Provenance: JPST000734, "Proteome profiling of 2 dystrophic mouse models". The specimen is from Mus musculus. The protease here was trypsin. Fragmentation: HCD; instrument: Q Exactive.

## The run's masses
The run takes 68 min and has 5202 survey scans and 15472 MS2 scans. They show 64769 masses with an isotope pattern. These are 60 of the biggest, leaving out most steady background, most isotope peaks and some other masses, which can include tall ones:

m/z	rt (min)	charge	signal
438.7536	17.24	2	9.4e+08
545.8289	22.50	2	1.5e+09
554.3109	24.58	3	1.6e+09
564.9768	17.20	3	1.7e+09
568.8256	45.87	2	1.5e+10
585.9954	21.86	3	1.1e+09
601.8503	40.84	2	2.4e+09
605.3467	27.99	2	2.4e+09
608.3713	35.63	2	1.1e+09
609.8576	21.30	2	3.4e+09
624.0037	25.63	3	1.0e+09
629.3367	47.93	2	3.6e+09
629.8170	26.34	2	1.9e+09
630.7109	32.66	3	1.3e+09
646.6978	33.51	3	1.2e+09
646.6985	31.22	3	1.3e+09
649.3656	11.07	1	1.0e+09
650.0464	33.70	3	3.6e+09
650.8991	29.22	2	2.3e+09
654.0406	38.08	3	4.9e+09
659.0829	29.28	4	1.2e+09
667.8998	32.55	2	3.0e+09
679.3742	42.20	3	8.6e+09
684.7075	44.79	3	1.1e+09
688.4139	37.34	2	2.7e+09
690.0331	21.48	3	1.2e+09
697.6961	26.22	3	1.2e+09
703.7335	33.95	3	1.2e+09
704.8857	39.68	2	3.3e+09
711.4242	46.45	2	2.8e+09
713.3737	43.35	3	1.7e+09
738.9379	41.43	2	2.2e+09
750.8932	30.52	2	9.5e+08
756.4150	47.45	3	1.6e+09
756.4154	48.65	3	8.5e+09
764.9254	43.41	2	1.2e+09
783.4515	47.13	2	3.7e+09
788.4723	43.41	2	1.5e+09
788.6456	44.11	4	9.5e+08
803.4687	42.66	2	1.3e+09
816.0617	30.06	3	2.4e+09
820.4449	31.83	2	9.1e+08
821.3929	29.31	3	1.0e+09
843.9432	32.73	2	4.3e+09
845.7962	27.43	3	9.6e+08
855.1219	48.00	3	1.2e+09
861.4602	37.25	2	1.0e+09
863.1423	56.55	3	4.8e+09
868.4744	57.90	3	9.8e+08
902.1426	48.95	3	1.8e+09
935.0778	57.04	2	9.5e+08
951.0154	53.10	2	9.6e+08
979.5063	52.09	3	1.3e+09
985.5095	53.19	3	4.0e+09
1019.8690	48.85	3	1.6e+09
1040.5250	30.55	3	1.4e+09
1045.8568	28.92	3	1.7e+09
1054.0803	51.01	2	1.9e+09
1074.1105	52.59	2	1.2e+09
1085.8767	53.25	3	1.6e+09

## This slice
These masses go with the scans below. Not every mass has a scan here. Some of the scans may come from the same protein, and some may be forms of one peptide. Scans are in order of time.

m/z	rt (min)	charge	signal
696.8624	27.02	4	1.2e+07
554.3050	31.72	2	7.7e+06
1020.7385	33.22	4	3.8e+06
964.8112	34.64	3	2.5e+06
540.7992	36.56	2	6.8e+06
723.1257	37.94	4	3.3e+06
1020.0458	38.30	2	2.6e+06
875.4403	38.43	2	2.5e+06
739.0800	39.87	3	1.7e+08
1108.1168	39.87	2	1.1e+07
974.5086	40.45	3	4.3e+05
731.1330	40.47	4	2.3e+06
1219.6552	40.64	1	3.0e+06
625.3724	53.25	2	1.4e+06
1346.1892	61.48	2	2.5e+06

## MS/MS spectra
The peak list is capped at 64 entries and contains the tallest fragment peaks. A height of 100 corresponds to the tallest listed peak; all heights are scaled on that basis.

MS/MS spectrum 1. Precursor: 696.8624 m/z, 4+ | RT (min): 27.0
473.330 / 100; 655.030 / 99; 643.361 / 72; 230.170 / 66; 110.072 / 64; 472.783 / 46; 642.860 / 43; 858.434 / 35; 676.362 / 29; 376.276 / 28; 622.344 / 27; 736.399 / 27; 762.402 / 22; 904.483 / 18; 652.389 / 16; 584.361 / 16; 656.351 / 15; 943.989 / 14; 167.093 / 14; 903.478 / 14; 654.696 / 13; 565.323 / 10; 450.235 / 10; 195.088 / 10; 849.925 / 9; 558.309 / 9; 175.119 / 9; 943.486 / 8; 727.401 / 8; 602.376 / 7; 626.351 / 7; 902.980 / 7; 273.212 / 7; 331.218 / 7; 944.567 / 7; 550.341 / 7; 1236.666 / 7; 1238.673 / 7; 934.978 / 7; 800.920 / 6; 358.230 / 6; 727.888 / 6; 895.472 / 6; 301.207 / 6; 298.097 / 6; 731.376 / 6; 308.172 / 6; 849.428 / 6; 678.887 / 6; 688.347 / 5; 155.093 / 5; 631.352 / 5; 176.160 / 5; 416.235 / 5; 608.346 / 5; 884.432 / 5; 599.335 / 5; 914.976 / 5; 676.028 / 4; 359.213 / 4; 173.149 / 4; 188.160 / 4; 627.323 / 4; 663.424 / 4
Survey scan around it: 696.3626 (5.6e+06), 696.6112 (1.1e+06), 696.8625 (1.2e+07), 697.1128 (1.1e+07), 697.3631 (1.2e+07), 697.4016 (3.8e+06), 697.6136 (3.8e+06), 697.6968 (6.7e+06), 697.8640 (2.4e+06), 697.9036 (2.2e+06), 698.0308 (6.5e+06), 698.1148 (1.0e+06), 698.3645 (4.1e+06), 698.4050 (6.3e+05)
Rank 1: (+229.16)-QK(+229.16)NN(+0.98)GQNLDEDLGHC(+57.02)EPK(+229.16)
P(correct): 90%
Source protein: GrpE protein homolog 1, mitochondrial (Grpel1, Q99LP6)
Labelled peaks: imm. H (110.072), internal-GH-CO (167.093), internal-GH (195.088), tag ion (230.170), internal-HC(+57.02) (298.097), internal-LGH (308.172), b1 (358.230), y1 (376.276), y5++ (450.235), b4++ (472.783), y2 (473.330), b6++ (565.323), y3-H2O (584.361), y3 (602.376), b7++ (622.344), b8++ (678.887), b9-H2O++ (727.401), b9-NH3++ (727.888), b9++ (736.399), y4 (762.402), b10++ (800.920), b11-H2O++ (849.428), b11-NH3++ (849.925), b11++ (858.434), b12++ (914.976), b13-NH3++ (934.978), b13++ (943.486), b13++ M+1 (943.989)

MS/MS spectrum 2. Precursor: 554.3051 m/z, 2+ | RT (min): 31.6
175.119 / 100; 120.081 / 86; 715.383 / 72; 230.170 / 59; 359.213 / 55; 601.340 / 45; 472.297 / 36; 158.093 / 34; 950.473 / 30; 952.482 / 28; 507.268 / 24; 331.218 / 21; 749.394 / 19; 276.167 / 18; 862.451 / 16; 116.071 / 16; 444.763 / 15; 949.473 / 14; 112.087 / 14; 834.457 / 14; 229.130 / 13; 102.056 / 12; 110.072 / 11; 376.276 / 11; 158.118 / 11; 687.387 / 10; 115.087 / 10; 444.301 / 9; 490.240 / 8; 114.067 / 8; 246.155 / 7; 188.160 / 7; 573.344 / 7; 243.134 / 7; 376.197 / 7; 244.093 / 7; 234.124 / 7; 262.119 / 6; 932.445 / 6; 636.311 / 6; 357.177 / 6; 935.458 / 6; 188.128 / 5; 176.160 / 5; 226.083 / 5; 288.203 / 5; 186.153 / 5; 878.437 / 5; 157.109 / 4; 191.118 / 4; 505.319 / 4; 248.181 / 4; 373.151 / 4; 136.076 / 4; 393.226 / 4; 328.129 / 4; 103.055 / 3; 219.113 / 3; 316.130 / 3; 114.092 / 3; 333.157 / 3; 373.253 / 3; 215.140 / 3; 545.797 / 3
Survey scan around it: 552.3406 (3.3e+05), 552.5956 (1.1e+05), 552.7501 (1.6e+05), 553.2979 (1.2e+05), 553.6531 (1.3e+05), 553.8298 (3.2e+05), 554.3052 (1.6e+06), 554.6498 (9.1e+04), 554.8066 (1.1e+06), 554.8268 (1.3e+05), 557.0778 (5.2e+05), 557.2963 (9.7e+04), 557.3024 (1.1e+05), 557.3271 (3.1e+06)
Rank 1: (+229.16)-EIENFAR
P(correct): 99%
Source protein: Glutathione peroxidase 7 (Gpx7, Q99LJ6)
Labelled peaks: imm. E (102.056), imm. R-NH3 (112.087), imm. F (120.081), y1-H2O (157.109), y1-NH3 (158.093), y1 (175.119), internal-FA-CO (191.118), internal-IE-CO (215.140), internal-FA (219.113), internal-EN-H2O (226.083), y2-NH3 (229.130), tag ion (230.170), internal-NF-CO (234.124), internal-IE (243.134), internal-EN (244.093), y2 (246.155), internal-NF (262.119), a1 (331.218), internal-NFA (333.157), internal-IEN (357.177), b1 (359.213), y3-NH3 (376.197), y3 (393.226), a2 (444.301), b2 (472.297), y4-NH3 (490.240), y4 (507.268), a3 (573.344), b3 (601.340), y5 (636.311), a4 (687.387), b4 (715.383), y6 (749.394), a5 (834.457), b5 (862.451)

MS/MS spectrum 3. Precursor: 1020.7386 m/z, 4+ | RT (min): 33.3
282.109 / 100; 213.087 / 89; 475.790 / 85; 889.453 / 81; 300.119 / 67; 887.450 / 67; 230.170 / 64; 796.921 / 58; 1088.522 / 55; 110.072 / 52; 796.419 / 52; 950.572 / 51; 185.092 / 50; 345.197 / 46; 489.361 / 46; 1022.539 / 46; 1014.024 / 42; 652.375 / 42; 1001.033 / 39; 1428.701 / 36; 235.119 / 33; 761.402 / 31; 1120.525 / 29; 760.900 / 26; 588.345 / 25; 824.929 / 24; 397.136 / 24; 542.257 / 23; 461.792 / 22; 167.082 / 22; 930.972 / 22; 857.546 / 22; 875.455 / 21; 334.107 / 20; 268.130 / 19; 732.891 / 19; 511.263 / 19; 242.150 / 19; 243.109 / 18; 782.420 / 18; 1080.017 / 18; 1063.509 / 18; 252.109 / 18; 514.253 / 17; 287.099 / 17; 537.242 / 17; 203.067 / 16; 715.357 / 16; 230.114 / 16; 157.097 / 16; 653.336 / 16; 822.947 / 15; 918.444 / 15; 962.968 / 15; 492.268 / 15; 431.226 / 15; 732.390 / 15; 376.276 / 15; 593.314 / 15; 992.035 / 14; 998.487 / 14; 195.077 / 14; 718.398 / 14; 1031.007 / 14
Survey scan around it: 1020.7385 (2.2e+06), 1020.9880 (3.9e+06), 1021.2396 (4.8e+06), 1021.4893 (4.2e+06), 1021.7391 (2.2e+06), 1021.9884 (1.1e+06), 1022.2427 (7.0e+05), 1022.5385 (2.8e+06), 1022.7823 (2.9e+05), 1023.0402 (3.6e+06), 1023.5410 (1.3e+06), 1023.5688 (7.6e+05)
Rank 1: (+229.16)-DFTK(+229.16)PQQC(+57.02)GAGEM(+15.99)AEDPDSIPSTQQPHAAHNQL
P(correct): 99%
Source protein: Isoform 2 of Deoxynucleoside triphosphate triphosphohydrolase SAMHD1 (Samhd1, Q60710-2) (or a close relative)
Labelled peaks: imm. H (110.072), tag ion (230.170), y2-H2O (242.150), internal-PDS-H2O (282.109), internal-PDS (300.119), internal-GEM(+15.99) (334.107), b1 (345.197), b4++ (475.790), b2 (492.268), y4 (511.263), internal-PHAAH (514.253), internal-PSTQQ (542.257), b6++ (588.345), b3 (593.314), b7++ (652.375), y6 (653.336), b8++ (732.390), b8++ M+1 (732.891), b9++ (760.900), b9++ M+1 (761.402), b10++ (796.419), b10++ M+1 (796.921), b11++ (824.929), y8 (887.450), b12++ (889.453), b4 (950.572), b13++ (962.968), b14++ (998.487), b16++ (1120.525), y13 (1428.701)

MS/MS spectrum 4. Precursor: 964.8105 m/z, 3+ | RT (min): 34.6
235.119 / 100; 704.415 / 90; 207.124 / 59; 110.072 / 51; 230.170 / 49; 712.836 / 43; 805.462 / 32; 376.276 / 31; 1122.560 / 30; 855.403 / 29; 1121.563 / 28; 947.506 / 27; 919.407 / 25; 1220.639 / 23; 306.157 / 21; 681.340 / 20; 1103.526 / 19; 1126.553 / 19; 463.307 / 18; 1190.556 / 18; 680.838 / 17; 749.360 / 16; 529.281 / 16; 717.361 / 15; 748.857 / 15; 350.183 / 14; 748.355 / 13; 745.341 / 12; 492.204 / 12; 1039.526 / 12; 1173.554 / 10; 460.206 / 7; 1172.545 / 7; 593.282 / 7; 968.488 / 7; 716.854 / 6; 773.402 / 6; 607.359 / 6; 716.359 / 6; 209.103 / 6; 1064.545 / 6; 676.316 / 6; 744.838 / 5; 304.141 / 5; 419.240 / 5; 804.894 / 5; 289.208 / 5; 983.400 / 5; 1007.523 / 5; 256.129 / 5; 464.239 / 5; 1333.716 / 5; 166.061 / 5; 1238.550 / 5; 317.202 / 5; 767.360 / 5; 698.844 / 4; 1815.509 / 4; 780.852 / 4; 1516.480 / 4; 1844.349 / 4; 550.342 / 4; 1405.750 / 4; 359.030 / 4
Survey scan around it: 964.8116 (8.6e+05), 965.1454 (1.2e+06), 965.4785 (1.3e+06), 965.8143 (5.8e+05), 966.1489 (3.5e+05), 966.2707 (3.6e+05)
Rank 1: (+229.16)-SM(+15.99)EM(+15.99)QDLASPHALVGGSDTPGSSK(+229.16)
P(correct): 99%
Source protein: Protein phosphatase EYA4 (Eya4, Q9Z191)
Labelled peaks: imm. H (110.072), tag ion (230.170), internal-ASP (256.129), a1 (289.208), internal-PHA (306.157), b1 (317.202), y1 (376.276), internal-PHAL (419.240), y2 (463.307), b2 (464.239), b3-CH4SO (529.281), y3 (550.342), b3 (593.282), y4 (607.359), b4-CH4SO (676.316), y5 (704.415), b11++ (744.838), y6 (805.462), b6-CH4SO (919.407), b6 (983.400), y8 (1007.523), y9 (1064.545), b8-CH4SO (1103.526), y10 (1121.563), y10 M+1 (1122.560), b9-CH4SO (1190.556), y11 (1220.639), y12 (1333.716)

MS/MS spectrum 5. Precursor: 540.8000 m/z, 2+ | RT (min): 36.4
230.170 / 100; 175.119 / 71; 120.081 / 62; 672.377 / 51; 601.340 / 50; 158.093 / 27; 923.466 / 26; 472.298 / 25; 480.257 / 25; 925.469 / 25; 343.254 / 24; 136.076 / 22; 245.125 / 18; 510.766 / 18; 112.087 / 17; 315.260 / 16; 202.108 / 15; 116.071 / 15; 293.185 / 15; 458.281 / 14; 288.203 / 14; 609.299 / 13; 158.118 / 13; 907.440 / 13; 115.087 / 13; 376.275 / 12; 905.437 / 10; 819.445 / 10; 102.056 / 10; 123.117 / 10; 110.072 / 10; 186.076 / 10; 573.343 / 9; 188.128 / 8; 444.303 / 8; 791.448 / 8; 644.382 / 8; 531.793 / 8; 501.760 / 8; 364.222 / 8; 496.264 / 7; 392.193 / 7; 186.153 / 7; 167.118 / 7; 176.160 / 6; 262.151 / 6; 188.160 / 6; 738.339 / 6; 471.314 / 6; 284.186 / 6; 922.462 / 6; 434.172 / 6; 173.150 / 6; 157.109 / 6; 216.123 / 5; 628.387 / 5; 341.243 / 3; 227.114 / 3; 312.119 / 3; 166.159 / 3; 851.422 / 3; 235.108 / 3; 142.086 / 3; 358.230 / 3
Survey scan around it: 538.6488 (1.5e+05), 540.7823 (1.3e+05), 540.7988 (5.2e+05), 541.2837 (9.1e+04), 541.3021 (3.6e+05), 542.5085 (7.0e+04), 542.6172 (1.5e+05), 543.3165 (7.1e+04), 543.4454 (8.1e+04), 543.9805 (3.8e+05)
Rank 1: (+229.16)-LEEAFSR
P(correct): 99%
Source protein: Filamin-A-interacting protein 1 (Filip1, Q9CS72)
Labelled peaks: imm. E (102.056), imm. R-NH3 (112.087), imm. F (120.081), y1-H2O (157.109), y1-NH3 (158.093), y1 (175.119), tag ion (230.170), internal-FS (235.108), y2-NH3 (245.125), y2 (262.151), a1 (315.260), b1 (343.254), y3-NH3 (392.193), a2 (444.303), b2 (472.298), y4 (480.257), parent-H2O++ (531.793), a3 (573.343), b3 (601.340), y5 (609.299), a4 (644.382), b4 (672.377), y6 (738.339), a5 (791.448), b5 (819.445)

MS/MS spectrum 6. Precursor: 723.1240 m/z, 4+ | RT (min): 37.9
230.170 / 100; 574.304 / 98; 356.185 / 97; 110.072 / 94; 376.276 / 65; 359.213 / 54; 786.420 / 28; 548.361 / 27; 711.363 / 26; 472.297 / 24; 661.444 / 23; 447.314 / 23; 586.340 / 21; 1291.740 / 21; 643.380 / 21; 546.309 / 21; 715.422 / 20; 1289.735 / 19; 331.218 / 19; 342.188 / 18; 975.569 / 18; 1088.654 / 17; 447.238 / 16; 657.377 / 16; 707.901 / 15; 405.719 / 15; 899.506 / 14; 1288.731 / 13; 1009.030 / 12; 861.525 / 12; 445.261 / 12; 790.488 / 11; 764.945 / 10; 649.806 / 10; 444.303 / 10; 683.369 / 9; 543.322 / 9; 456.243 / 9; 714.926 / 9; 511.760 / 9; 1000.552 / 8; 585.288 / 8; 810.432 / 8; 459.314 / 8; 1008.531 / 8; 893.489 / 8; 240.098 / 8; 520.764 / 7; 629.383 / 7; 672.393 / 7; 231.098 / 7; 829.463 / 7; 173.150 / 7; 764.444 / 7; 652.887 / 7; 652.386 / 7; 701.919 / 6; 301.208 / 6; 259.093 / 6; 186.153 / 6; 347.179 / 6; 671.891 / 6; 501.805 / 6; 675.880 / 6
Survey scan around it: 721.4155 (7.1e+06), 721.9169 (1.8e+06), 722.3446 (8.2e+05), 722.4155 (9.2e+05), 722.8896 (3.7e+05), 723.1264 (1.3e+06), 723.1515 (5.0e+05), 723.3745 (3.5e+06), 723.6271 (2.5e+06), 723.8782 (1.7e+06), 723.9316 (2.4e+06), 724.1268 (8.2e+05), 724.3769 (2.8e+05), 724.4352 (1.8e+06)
Rank 1: (+229.16)-ASGEHVTEEEIESLM(+15.99)K(+229.16)D(-18.01)GDK(+229.16)
P(correct): 40%
Not ruled out: (+229.16)-ASGEHVTEEEIESLM(+15.99)K(+229.16)DGD(-18.01)K(+229.16) [40%]
Positional isomers that this scan does not fully resolve.
Source protein: Troponin C, skeletal muscle (Tnnc2, P20801)
Labelled peaks for the leading candidate: imm. H (110.072), tag ion (230.170), internal-TE (231.098), internal-EE (259.093), b1 (301.208), b5-H2O++ (347.179), b5++ (356.185), y1 (376.276), b6++ (405.719), b3 (445.261), b7-H2O++ (447.238), b7++ (456.243), y5++ (501.805), b8-H2O++ (511.760), b8++ (520.764), a4 (546.309), b4 (574.304), b9++ (585.288), b10++ (649.806), a5 (683.369), b5 (711.363), b6 (810.432)

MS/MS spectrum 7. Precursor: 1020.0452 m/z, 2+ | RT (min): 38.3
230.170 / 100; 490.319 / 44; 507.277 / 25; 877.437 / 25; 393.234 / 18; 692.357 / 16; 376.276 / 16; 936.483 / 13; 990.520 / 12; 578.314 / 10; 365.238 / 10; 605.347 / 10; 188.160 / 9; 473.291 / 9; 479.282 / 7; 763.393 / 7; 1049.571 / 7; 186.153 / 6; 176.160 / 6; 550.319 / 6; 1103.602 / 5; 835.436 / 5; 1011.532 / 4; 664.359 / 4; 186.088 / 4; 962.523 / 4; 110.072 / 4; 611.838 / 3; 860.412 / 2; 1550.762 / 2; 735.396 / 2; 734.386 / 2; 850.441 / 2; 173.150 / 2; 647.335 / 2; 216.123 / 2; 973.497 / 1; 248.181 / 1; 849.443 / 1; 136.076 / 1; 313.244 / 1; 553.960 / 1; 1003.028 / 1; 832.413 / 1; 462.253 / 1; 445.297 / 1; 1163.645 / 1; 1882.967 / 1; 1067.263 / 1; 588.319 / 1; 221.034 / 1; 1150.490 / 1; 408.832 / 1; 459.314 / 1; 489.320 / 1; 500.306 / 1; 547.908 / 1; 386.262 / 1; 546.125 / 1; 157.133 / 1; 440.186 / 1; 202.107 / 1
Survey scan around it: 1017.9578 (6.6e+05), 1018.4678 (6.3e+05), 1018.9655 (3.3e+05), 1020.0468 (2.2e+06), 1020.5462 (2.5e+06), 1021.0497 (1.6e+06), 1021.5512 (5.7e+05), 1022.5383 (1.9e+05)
Rank 1: (+229.16)-YNANANIITTEDNK(+229.16)
P(correct): 99%
Source protein: Filamin-A-interacting protein 1 (Filip1, Q9CS72)
Labelled peaks: imm. Y (136.076), internal-NA (186.088), tag ion (230.170), a1 (365.238), y1 (376.276), b1 (393.234), y2-NH3 (473.291), a2 (479.282), y2 (490.319), b2 (507.277), a3 (550.319), b3 (578.314), y3-NH3 (588.319), y3 (605.347), a4 (664.359), b4 (692.357), y4 (734.386), a5 (735.396), b5 (763.393), y5 (835.436), a6 (849.443), b6-NH3 (860.412), b6 (877.437), y6 (936.483), a7 (962.523), b7-NH3 (973.497), b7 (990.520), parent-NH3++ (1011.532), y7 (1049.571), b8 (1103.602)

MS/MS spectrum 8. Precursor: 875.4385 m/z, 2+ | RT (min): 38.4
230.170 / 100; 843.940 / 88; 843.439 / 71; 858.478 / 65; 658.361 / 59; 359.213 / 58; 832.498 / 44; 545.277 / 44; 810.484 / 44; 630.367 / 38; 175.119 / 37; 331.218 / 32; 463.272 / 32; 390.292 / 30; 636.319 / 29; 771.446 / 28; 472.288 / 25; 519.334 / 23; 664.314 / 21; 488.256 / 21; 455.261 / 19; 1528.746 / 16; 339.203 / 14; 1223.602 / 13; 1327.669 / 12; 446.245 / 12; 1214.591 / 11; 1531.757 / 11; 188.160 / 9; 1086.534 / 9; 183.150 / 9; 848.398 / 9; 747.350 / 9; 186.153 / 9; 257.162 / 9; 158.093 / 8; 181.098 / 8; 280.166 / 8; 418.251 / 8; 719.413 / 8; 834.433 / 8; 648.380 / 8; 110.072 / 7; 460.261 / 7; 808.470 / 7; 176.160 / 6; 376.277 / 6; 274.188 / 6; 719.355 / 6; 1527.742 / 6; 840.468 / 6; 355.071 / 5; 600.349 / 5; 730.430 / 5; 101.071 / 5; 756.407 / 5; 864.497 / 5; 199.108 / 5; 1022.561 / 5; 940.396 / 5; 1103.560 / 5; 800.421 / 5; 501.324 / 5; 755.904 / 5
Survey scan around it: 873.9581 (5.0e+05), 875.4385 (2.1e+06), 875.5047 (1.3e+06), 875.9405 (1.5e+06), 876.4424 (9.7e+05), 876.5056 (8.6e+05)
Rank 1: (+229.16)-ESW(+31.99)M(+15.99)EPLQPTVR
P(correct): 90%
Source protein: Ras GTPase-activating protein 4 (Rasa4, Q6PFQ7)
Labelled peaks: imm. Q (101.071), y1-NH3 (158.093), y1 (175.119), tag ion (230.170), y2-NH3 (257.162), y2 (274.188), a1 (331.218), internal-PLQ (339.203), b1 (359.213), a2 (418.251), b2 (446.245), y4-NH3 (455.261), y4 (472.288), y5 (600.349), a3 (636.319), b3 (664.314), b4-CH4SO (747.350), y7 (810.484), parent-CH4SO++ (843.439), parent-CH4SO++ M+1 (843.940), b5 (940.396), y9-CH4SO (1022.561), b7-CH4SO (1086.534), b8-CH4SO (1214.591), y11-CH4SO (1327.669)

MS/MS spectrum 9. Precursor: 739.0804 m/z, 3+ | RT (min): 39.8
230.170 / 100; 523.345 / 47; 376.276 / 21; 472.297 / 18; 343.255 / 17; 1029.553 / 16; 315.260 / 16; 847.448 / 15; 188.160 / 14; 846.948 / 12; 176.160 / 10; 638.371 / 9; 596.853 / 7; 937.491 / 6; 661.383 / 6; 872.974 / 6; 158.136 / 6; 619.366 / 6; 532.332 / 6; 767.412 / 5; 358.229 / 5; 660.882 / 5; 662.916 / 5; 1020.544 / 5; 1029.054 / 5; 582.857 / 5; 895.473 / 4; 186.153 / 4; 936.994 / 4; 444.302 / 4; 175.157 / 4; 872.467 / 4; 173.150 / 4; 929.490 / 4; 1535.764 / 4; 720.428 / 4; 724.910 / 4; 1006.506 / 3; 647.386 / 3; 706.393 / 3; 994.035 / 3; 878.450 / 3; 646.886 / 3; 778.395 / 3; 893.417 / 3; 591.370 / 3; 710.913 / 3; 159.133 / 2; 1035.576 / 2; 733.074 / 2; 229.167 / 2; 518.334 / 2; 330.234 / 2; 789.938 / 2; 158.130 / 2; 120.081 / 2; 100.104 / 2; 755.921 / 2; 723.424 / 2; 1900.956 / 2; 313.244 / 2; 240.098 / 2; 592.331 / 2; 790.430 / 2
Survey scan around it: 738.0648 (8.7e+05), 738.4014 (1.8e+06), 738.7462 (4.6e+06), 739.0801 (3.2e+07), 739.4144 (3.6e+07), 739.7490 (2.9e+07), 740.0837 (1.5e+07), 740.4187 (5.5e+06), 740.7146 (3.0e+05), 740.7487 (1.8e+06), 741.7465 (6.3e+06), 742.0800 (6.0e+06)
Rank 1: (+229.16)-IEFSK(+229.16)EQQEDFK(+229.16)
P(correct): 99%
Source protein: Myosin light chain 1/3, skeletal muscle isoform (Myl1, P05977)
Labelled peaks: imm. F (120.081), tag ion (230.170), a1 (315.260), b1 (343.255), y1 (376.276), a2 (444.302), b2 (472.297), y2 (523.345), b5++ (532.332), a3 (591.370), b6++ (596.853), b3 (619.366), y3 (638.371), b7++ (660.882), b7++ M+1 (661.383), b4 (706.393), b8++ (724.910), parent-H2O+++ (733.074), y4 (767.412), y9-H2O++ (789.938), y9-NH3++ (790.430), b10++ (846.948), b10++ M+1 (847.448), y10++ (872.467), y10++ M+1 (872.974), y5-NH3 (878.450), y5 (895.473), y11++ (936.994), y11++ M+1 (937.491), y6-NH3 (1006.506)

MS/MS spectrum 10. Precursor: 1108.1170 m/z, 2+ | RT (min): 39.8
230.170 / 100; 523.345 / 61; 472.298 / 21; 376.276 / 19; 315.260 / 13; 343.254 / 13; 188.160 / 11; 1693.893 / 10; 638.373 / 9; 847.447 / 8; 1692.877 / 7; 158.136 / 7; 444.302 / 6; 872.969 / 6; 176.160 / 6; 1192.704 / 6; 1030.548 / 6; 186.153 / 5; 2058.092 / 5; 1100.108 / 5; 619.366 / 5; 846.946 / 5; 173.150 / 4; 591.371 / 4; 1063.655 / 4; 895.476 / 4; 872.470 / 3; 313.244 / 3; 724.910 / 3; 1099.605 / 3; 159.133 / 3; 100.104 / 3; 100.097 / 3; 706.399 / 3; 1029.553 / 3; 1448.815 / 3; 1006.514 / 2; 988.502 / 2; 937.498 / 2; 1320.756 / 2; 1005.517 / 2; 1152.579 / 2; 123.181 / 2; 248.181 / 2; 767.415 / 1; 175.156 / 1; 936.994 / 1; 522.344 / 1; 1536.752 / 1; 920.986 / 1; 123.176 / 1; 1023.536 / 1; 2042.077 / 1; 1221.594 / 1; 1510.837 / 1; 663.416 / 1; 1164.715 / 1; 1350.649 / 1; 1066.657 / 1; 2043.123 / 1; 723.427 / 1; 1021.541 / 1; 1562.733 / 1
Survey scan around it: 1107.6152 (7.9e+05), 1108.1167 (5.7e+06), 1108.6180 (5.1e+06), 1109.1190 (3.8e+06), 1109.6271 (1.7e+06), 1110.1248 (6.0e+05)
The same neutral mass as scan 9, at another charge and at about the same time. Shared peaks include scan 9's b10++, y1, y2, y3, y4, y5, y10++ and y11++.
Rank 1: (+229.16)-IEFSK(+229.16)EQQEDFK(+229.16)
P(correct): 99%
Source protein: Myosin light chain 1/3, skeletal muscle isoform (Myl1, P05977)
Labelled peaks: tag ion (230.170), a1 (315.260), b1 (343.254), y1 (376.276), a2 (444.302), b2 (472.298), y2 (523.345), a3 (591.371), b3 (619.366), y3 (638.373), b4 (706.399), b8++ (724.910), y4 (767.415), b10++ (846.946), b10++ M+1 (847.447), y10++ (872.470), y10++ M+1 (872.969), y5 (895.476), y11++ (936.994), y11++ M+1 (937.498), y6-H2O (1005.517), y6-NH3 (1006.514), y6 (1023.536), b5 (1063.655), parent-NH3++ (1099.605), parent-NH3++ M+1 (1100.108), y7 (1152.579), b6 (1192.704), b7 (1320.756), b8 (1448.815), b10 (1692.877), b10 M+1 (1693.893)

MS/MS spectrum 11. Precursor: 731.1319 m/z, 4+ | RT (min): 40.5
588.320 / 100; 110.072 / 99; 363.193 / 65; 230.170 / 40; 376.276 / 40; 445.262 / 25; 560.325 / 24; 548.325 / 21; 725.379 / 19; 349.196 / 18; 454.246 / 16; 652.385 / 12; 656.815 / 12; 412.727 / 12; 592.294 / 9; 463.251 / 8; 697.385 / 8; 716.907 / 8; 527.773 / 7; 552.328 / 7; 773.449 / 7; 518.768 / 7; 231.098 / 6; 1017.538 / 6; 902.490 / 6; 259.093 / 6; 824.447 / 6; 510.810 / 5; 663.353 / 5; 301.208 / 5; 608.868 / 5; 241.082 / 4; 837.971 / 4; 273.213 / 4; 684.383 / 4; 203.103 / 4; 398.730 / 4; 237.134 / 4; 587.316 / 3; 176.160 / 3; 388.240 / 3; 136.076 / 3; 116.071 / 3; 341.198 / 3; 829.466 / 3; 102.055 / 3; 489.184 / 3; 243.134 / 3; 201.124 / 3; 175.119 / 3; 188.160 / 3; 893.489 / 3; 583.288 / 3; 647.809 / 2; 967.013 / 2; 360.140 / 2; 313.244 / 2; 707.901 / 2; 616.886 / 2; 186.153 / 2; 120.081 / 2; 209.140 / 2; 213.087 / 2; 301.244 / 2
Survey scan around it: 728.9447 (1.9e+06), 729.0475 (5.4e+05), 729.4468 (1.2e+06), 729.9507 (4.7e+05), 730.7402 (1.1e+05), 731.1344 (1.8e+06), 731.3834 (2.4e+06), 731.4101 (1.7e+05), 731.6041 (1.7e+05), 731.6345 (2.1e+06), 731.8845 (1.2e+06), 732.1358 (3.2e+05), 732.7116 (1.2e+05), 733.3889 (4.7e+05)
Rank 1: (+229.16)-ASGE(+14.02)HVTEEEIESLM(+15.99)K(+229.16)DGDK(+229.16)
P(correct): 90%
Source protein: Troponin C, skeletal muscle (Tnnc2, P20801)
Labelled peaks: imm. E (102.055), imm. H (110.072), internal-VT (201.124), internal-TE-CO (203.103), internal-HV-CO (209.140), internal-TE-H2O (213.087), tag ion (230.170), internal-TE (231.098), internal-HV (237.134), internal-EE-H2O (241.082), internal-EI (243.134), internal-EE (259.093), a1 (273.213), b1 (301.208), internal-TEE (360.140), b5++ (363.193), y1 (376.276), b2 (388.240), b6++ (412.727), b3 (445.262), b7-H2O++ (454.246), b7++ (463.251), internal-TEEE (489.184), y5++ (510.810), b8-H2O++ (518.768), b8++ (527.773), y3 (548.325), a4 (560.325), b9-H2O++ (583.288), b4 (588.320), b9++ (592.294), b10-H2O++ (647.809), y8-CH4SO++ (652.385), b10++ (656.815), y4 (663.353), y8++ (684.383), a5 (697.385), b5 (725.379), b6 (824.447)

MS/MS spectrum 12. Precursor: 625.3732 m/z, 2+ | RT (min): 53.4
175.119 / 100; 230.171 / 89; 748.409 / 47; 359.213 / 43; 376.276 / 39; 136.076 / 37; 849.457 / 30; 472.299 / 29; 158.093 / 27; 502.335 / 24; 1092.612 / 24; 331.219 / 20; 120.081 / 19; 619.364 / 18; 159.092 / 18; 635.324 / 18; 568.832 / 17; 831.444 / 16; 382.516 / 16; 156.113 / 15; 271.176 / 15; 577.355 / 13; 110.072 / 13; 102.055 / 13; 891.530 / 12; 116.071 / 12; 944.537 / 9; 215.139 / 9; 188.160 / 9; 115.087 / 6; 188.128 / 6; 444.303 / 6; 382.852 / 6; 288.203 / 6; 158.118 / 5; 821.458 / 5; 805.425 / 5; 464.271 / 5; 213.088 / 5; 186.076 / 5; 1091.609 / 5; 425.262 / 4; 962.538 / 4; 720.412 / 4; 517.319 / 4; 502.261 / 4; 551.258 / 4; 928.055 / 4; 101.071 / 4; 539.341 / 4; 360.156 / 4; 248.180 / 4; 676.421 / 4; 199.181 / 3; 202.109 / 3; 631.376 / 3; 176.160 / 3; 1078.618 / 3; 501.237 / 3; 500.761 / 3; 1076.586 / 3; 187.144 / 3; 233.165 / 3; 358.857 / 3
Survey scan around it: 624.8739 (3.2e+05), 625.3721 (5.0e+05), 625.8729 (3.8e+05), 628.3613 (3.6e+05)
Rank 1: (+229.16)-EIFETLIR
P(correct): 99%
Source protein: Glutamine--fructose-6-phosphate aminotransferase [isomerizing] 2 (Gfpt2, Q9Z2Z9)
Labelled peaks: imm. E (102.055), imm. F (120.081), y1-NH3 (158.093), y1 (175.119), internal-TL-CO (187.144), internal-TL (215.139), tag ion (230.171), y2-NH3 (271.176), y2 (288.203), a1 (331.219), b1 (359.213), a2 (444.303), b2 (472.299), y4 (502.335), b3 (619.364), y5 (631.376), a4 (720.412), b4 (748.409), a5 (821.458), b5-H2O (831.444), b5 (849.457), y7 (891.530), b6-H2O (944.537), b6 (962.538)

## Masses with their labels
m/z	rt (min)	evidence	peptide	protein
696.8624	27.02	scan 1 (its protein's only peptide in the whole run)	(+229.16)-QK(+229.16)NN(+0.98)GQNLDEDLGHC(+57.02)EPK(+229.16)	Grpel1 (rests on one peptide)
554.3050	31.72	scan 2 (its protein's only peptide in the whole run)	(+229.16)-EIENFAR	Gpx7 (rests on one peptide)
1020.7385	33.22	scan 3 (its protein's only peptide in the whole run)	(+229.16)-DFTK(+229.16)PQQC(+57.02)GAGEM(+15.99)AEDPDSIPSTQQPHAAHNQL	Samhd1 (or a close relative) (rests on one peptide)
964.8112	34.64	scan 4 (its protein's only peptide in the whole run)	(+229.16)-SM(+15.99)EM(+15.99)QDLASPHALVGGSDTPGSSK(+229.16)	Eya4 (rests on one peptide)
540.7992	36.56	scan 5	(+229.16)-LEEAFSR	Filip1
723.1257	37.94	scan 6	(+229.16)-ASGEHVTEEEIESLM(+15.99)K(+229.16)D(-18.01)GDK(+229.16) (site uncertain)	Tnnc2
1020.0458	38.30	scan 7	(+229.16)-YNANANIITTEDNK(+229.16)	Filip1
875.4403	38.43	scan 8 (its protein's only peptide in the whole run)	(+229.16)-ESW(+31.99)M(+15.99)EPLQPTVR	Rasa4 (rests on one peptide)
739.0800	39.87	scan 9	(+229.16)-IEFSK(+229.16)EQQEDFK(+229.16)	Myl1
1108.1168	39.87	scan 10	(+229.16)-IEFSK(+229.16)EQQEDFK(+229.16)	Myl1
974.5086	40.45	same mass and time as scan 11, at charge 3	(+229.16)-ASGE(+14.02)HVTEEEIESLM(+15.99)K(+229.16)DGDK(+229.16)	Tnnc2
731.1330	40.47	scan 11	(+229.16)-ASGE(+14.02)HVTEEEIESLM(+15.99)K(+229.16)DGDK(+229.16)	Tnnc2
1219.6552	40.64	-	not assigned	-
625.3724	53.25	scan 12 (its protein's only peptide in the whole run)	(+229.16)-EIFETLIR	Gfpt2 (rests on one peptide)
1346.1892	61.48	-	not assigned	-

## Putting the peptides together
- Scans 5 and 7: 2 peptides of Filamin-A-interacting protein 1 (Filip1, Q9CS72). These scans cover residues 438-444 and 1053-1066 of its 1214 residues.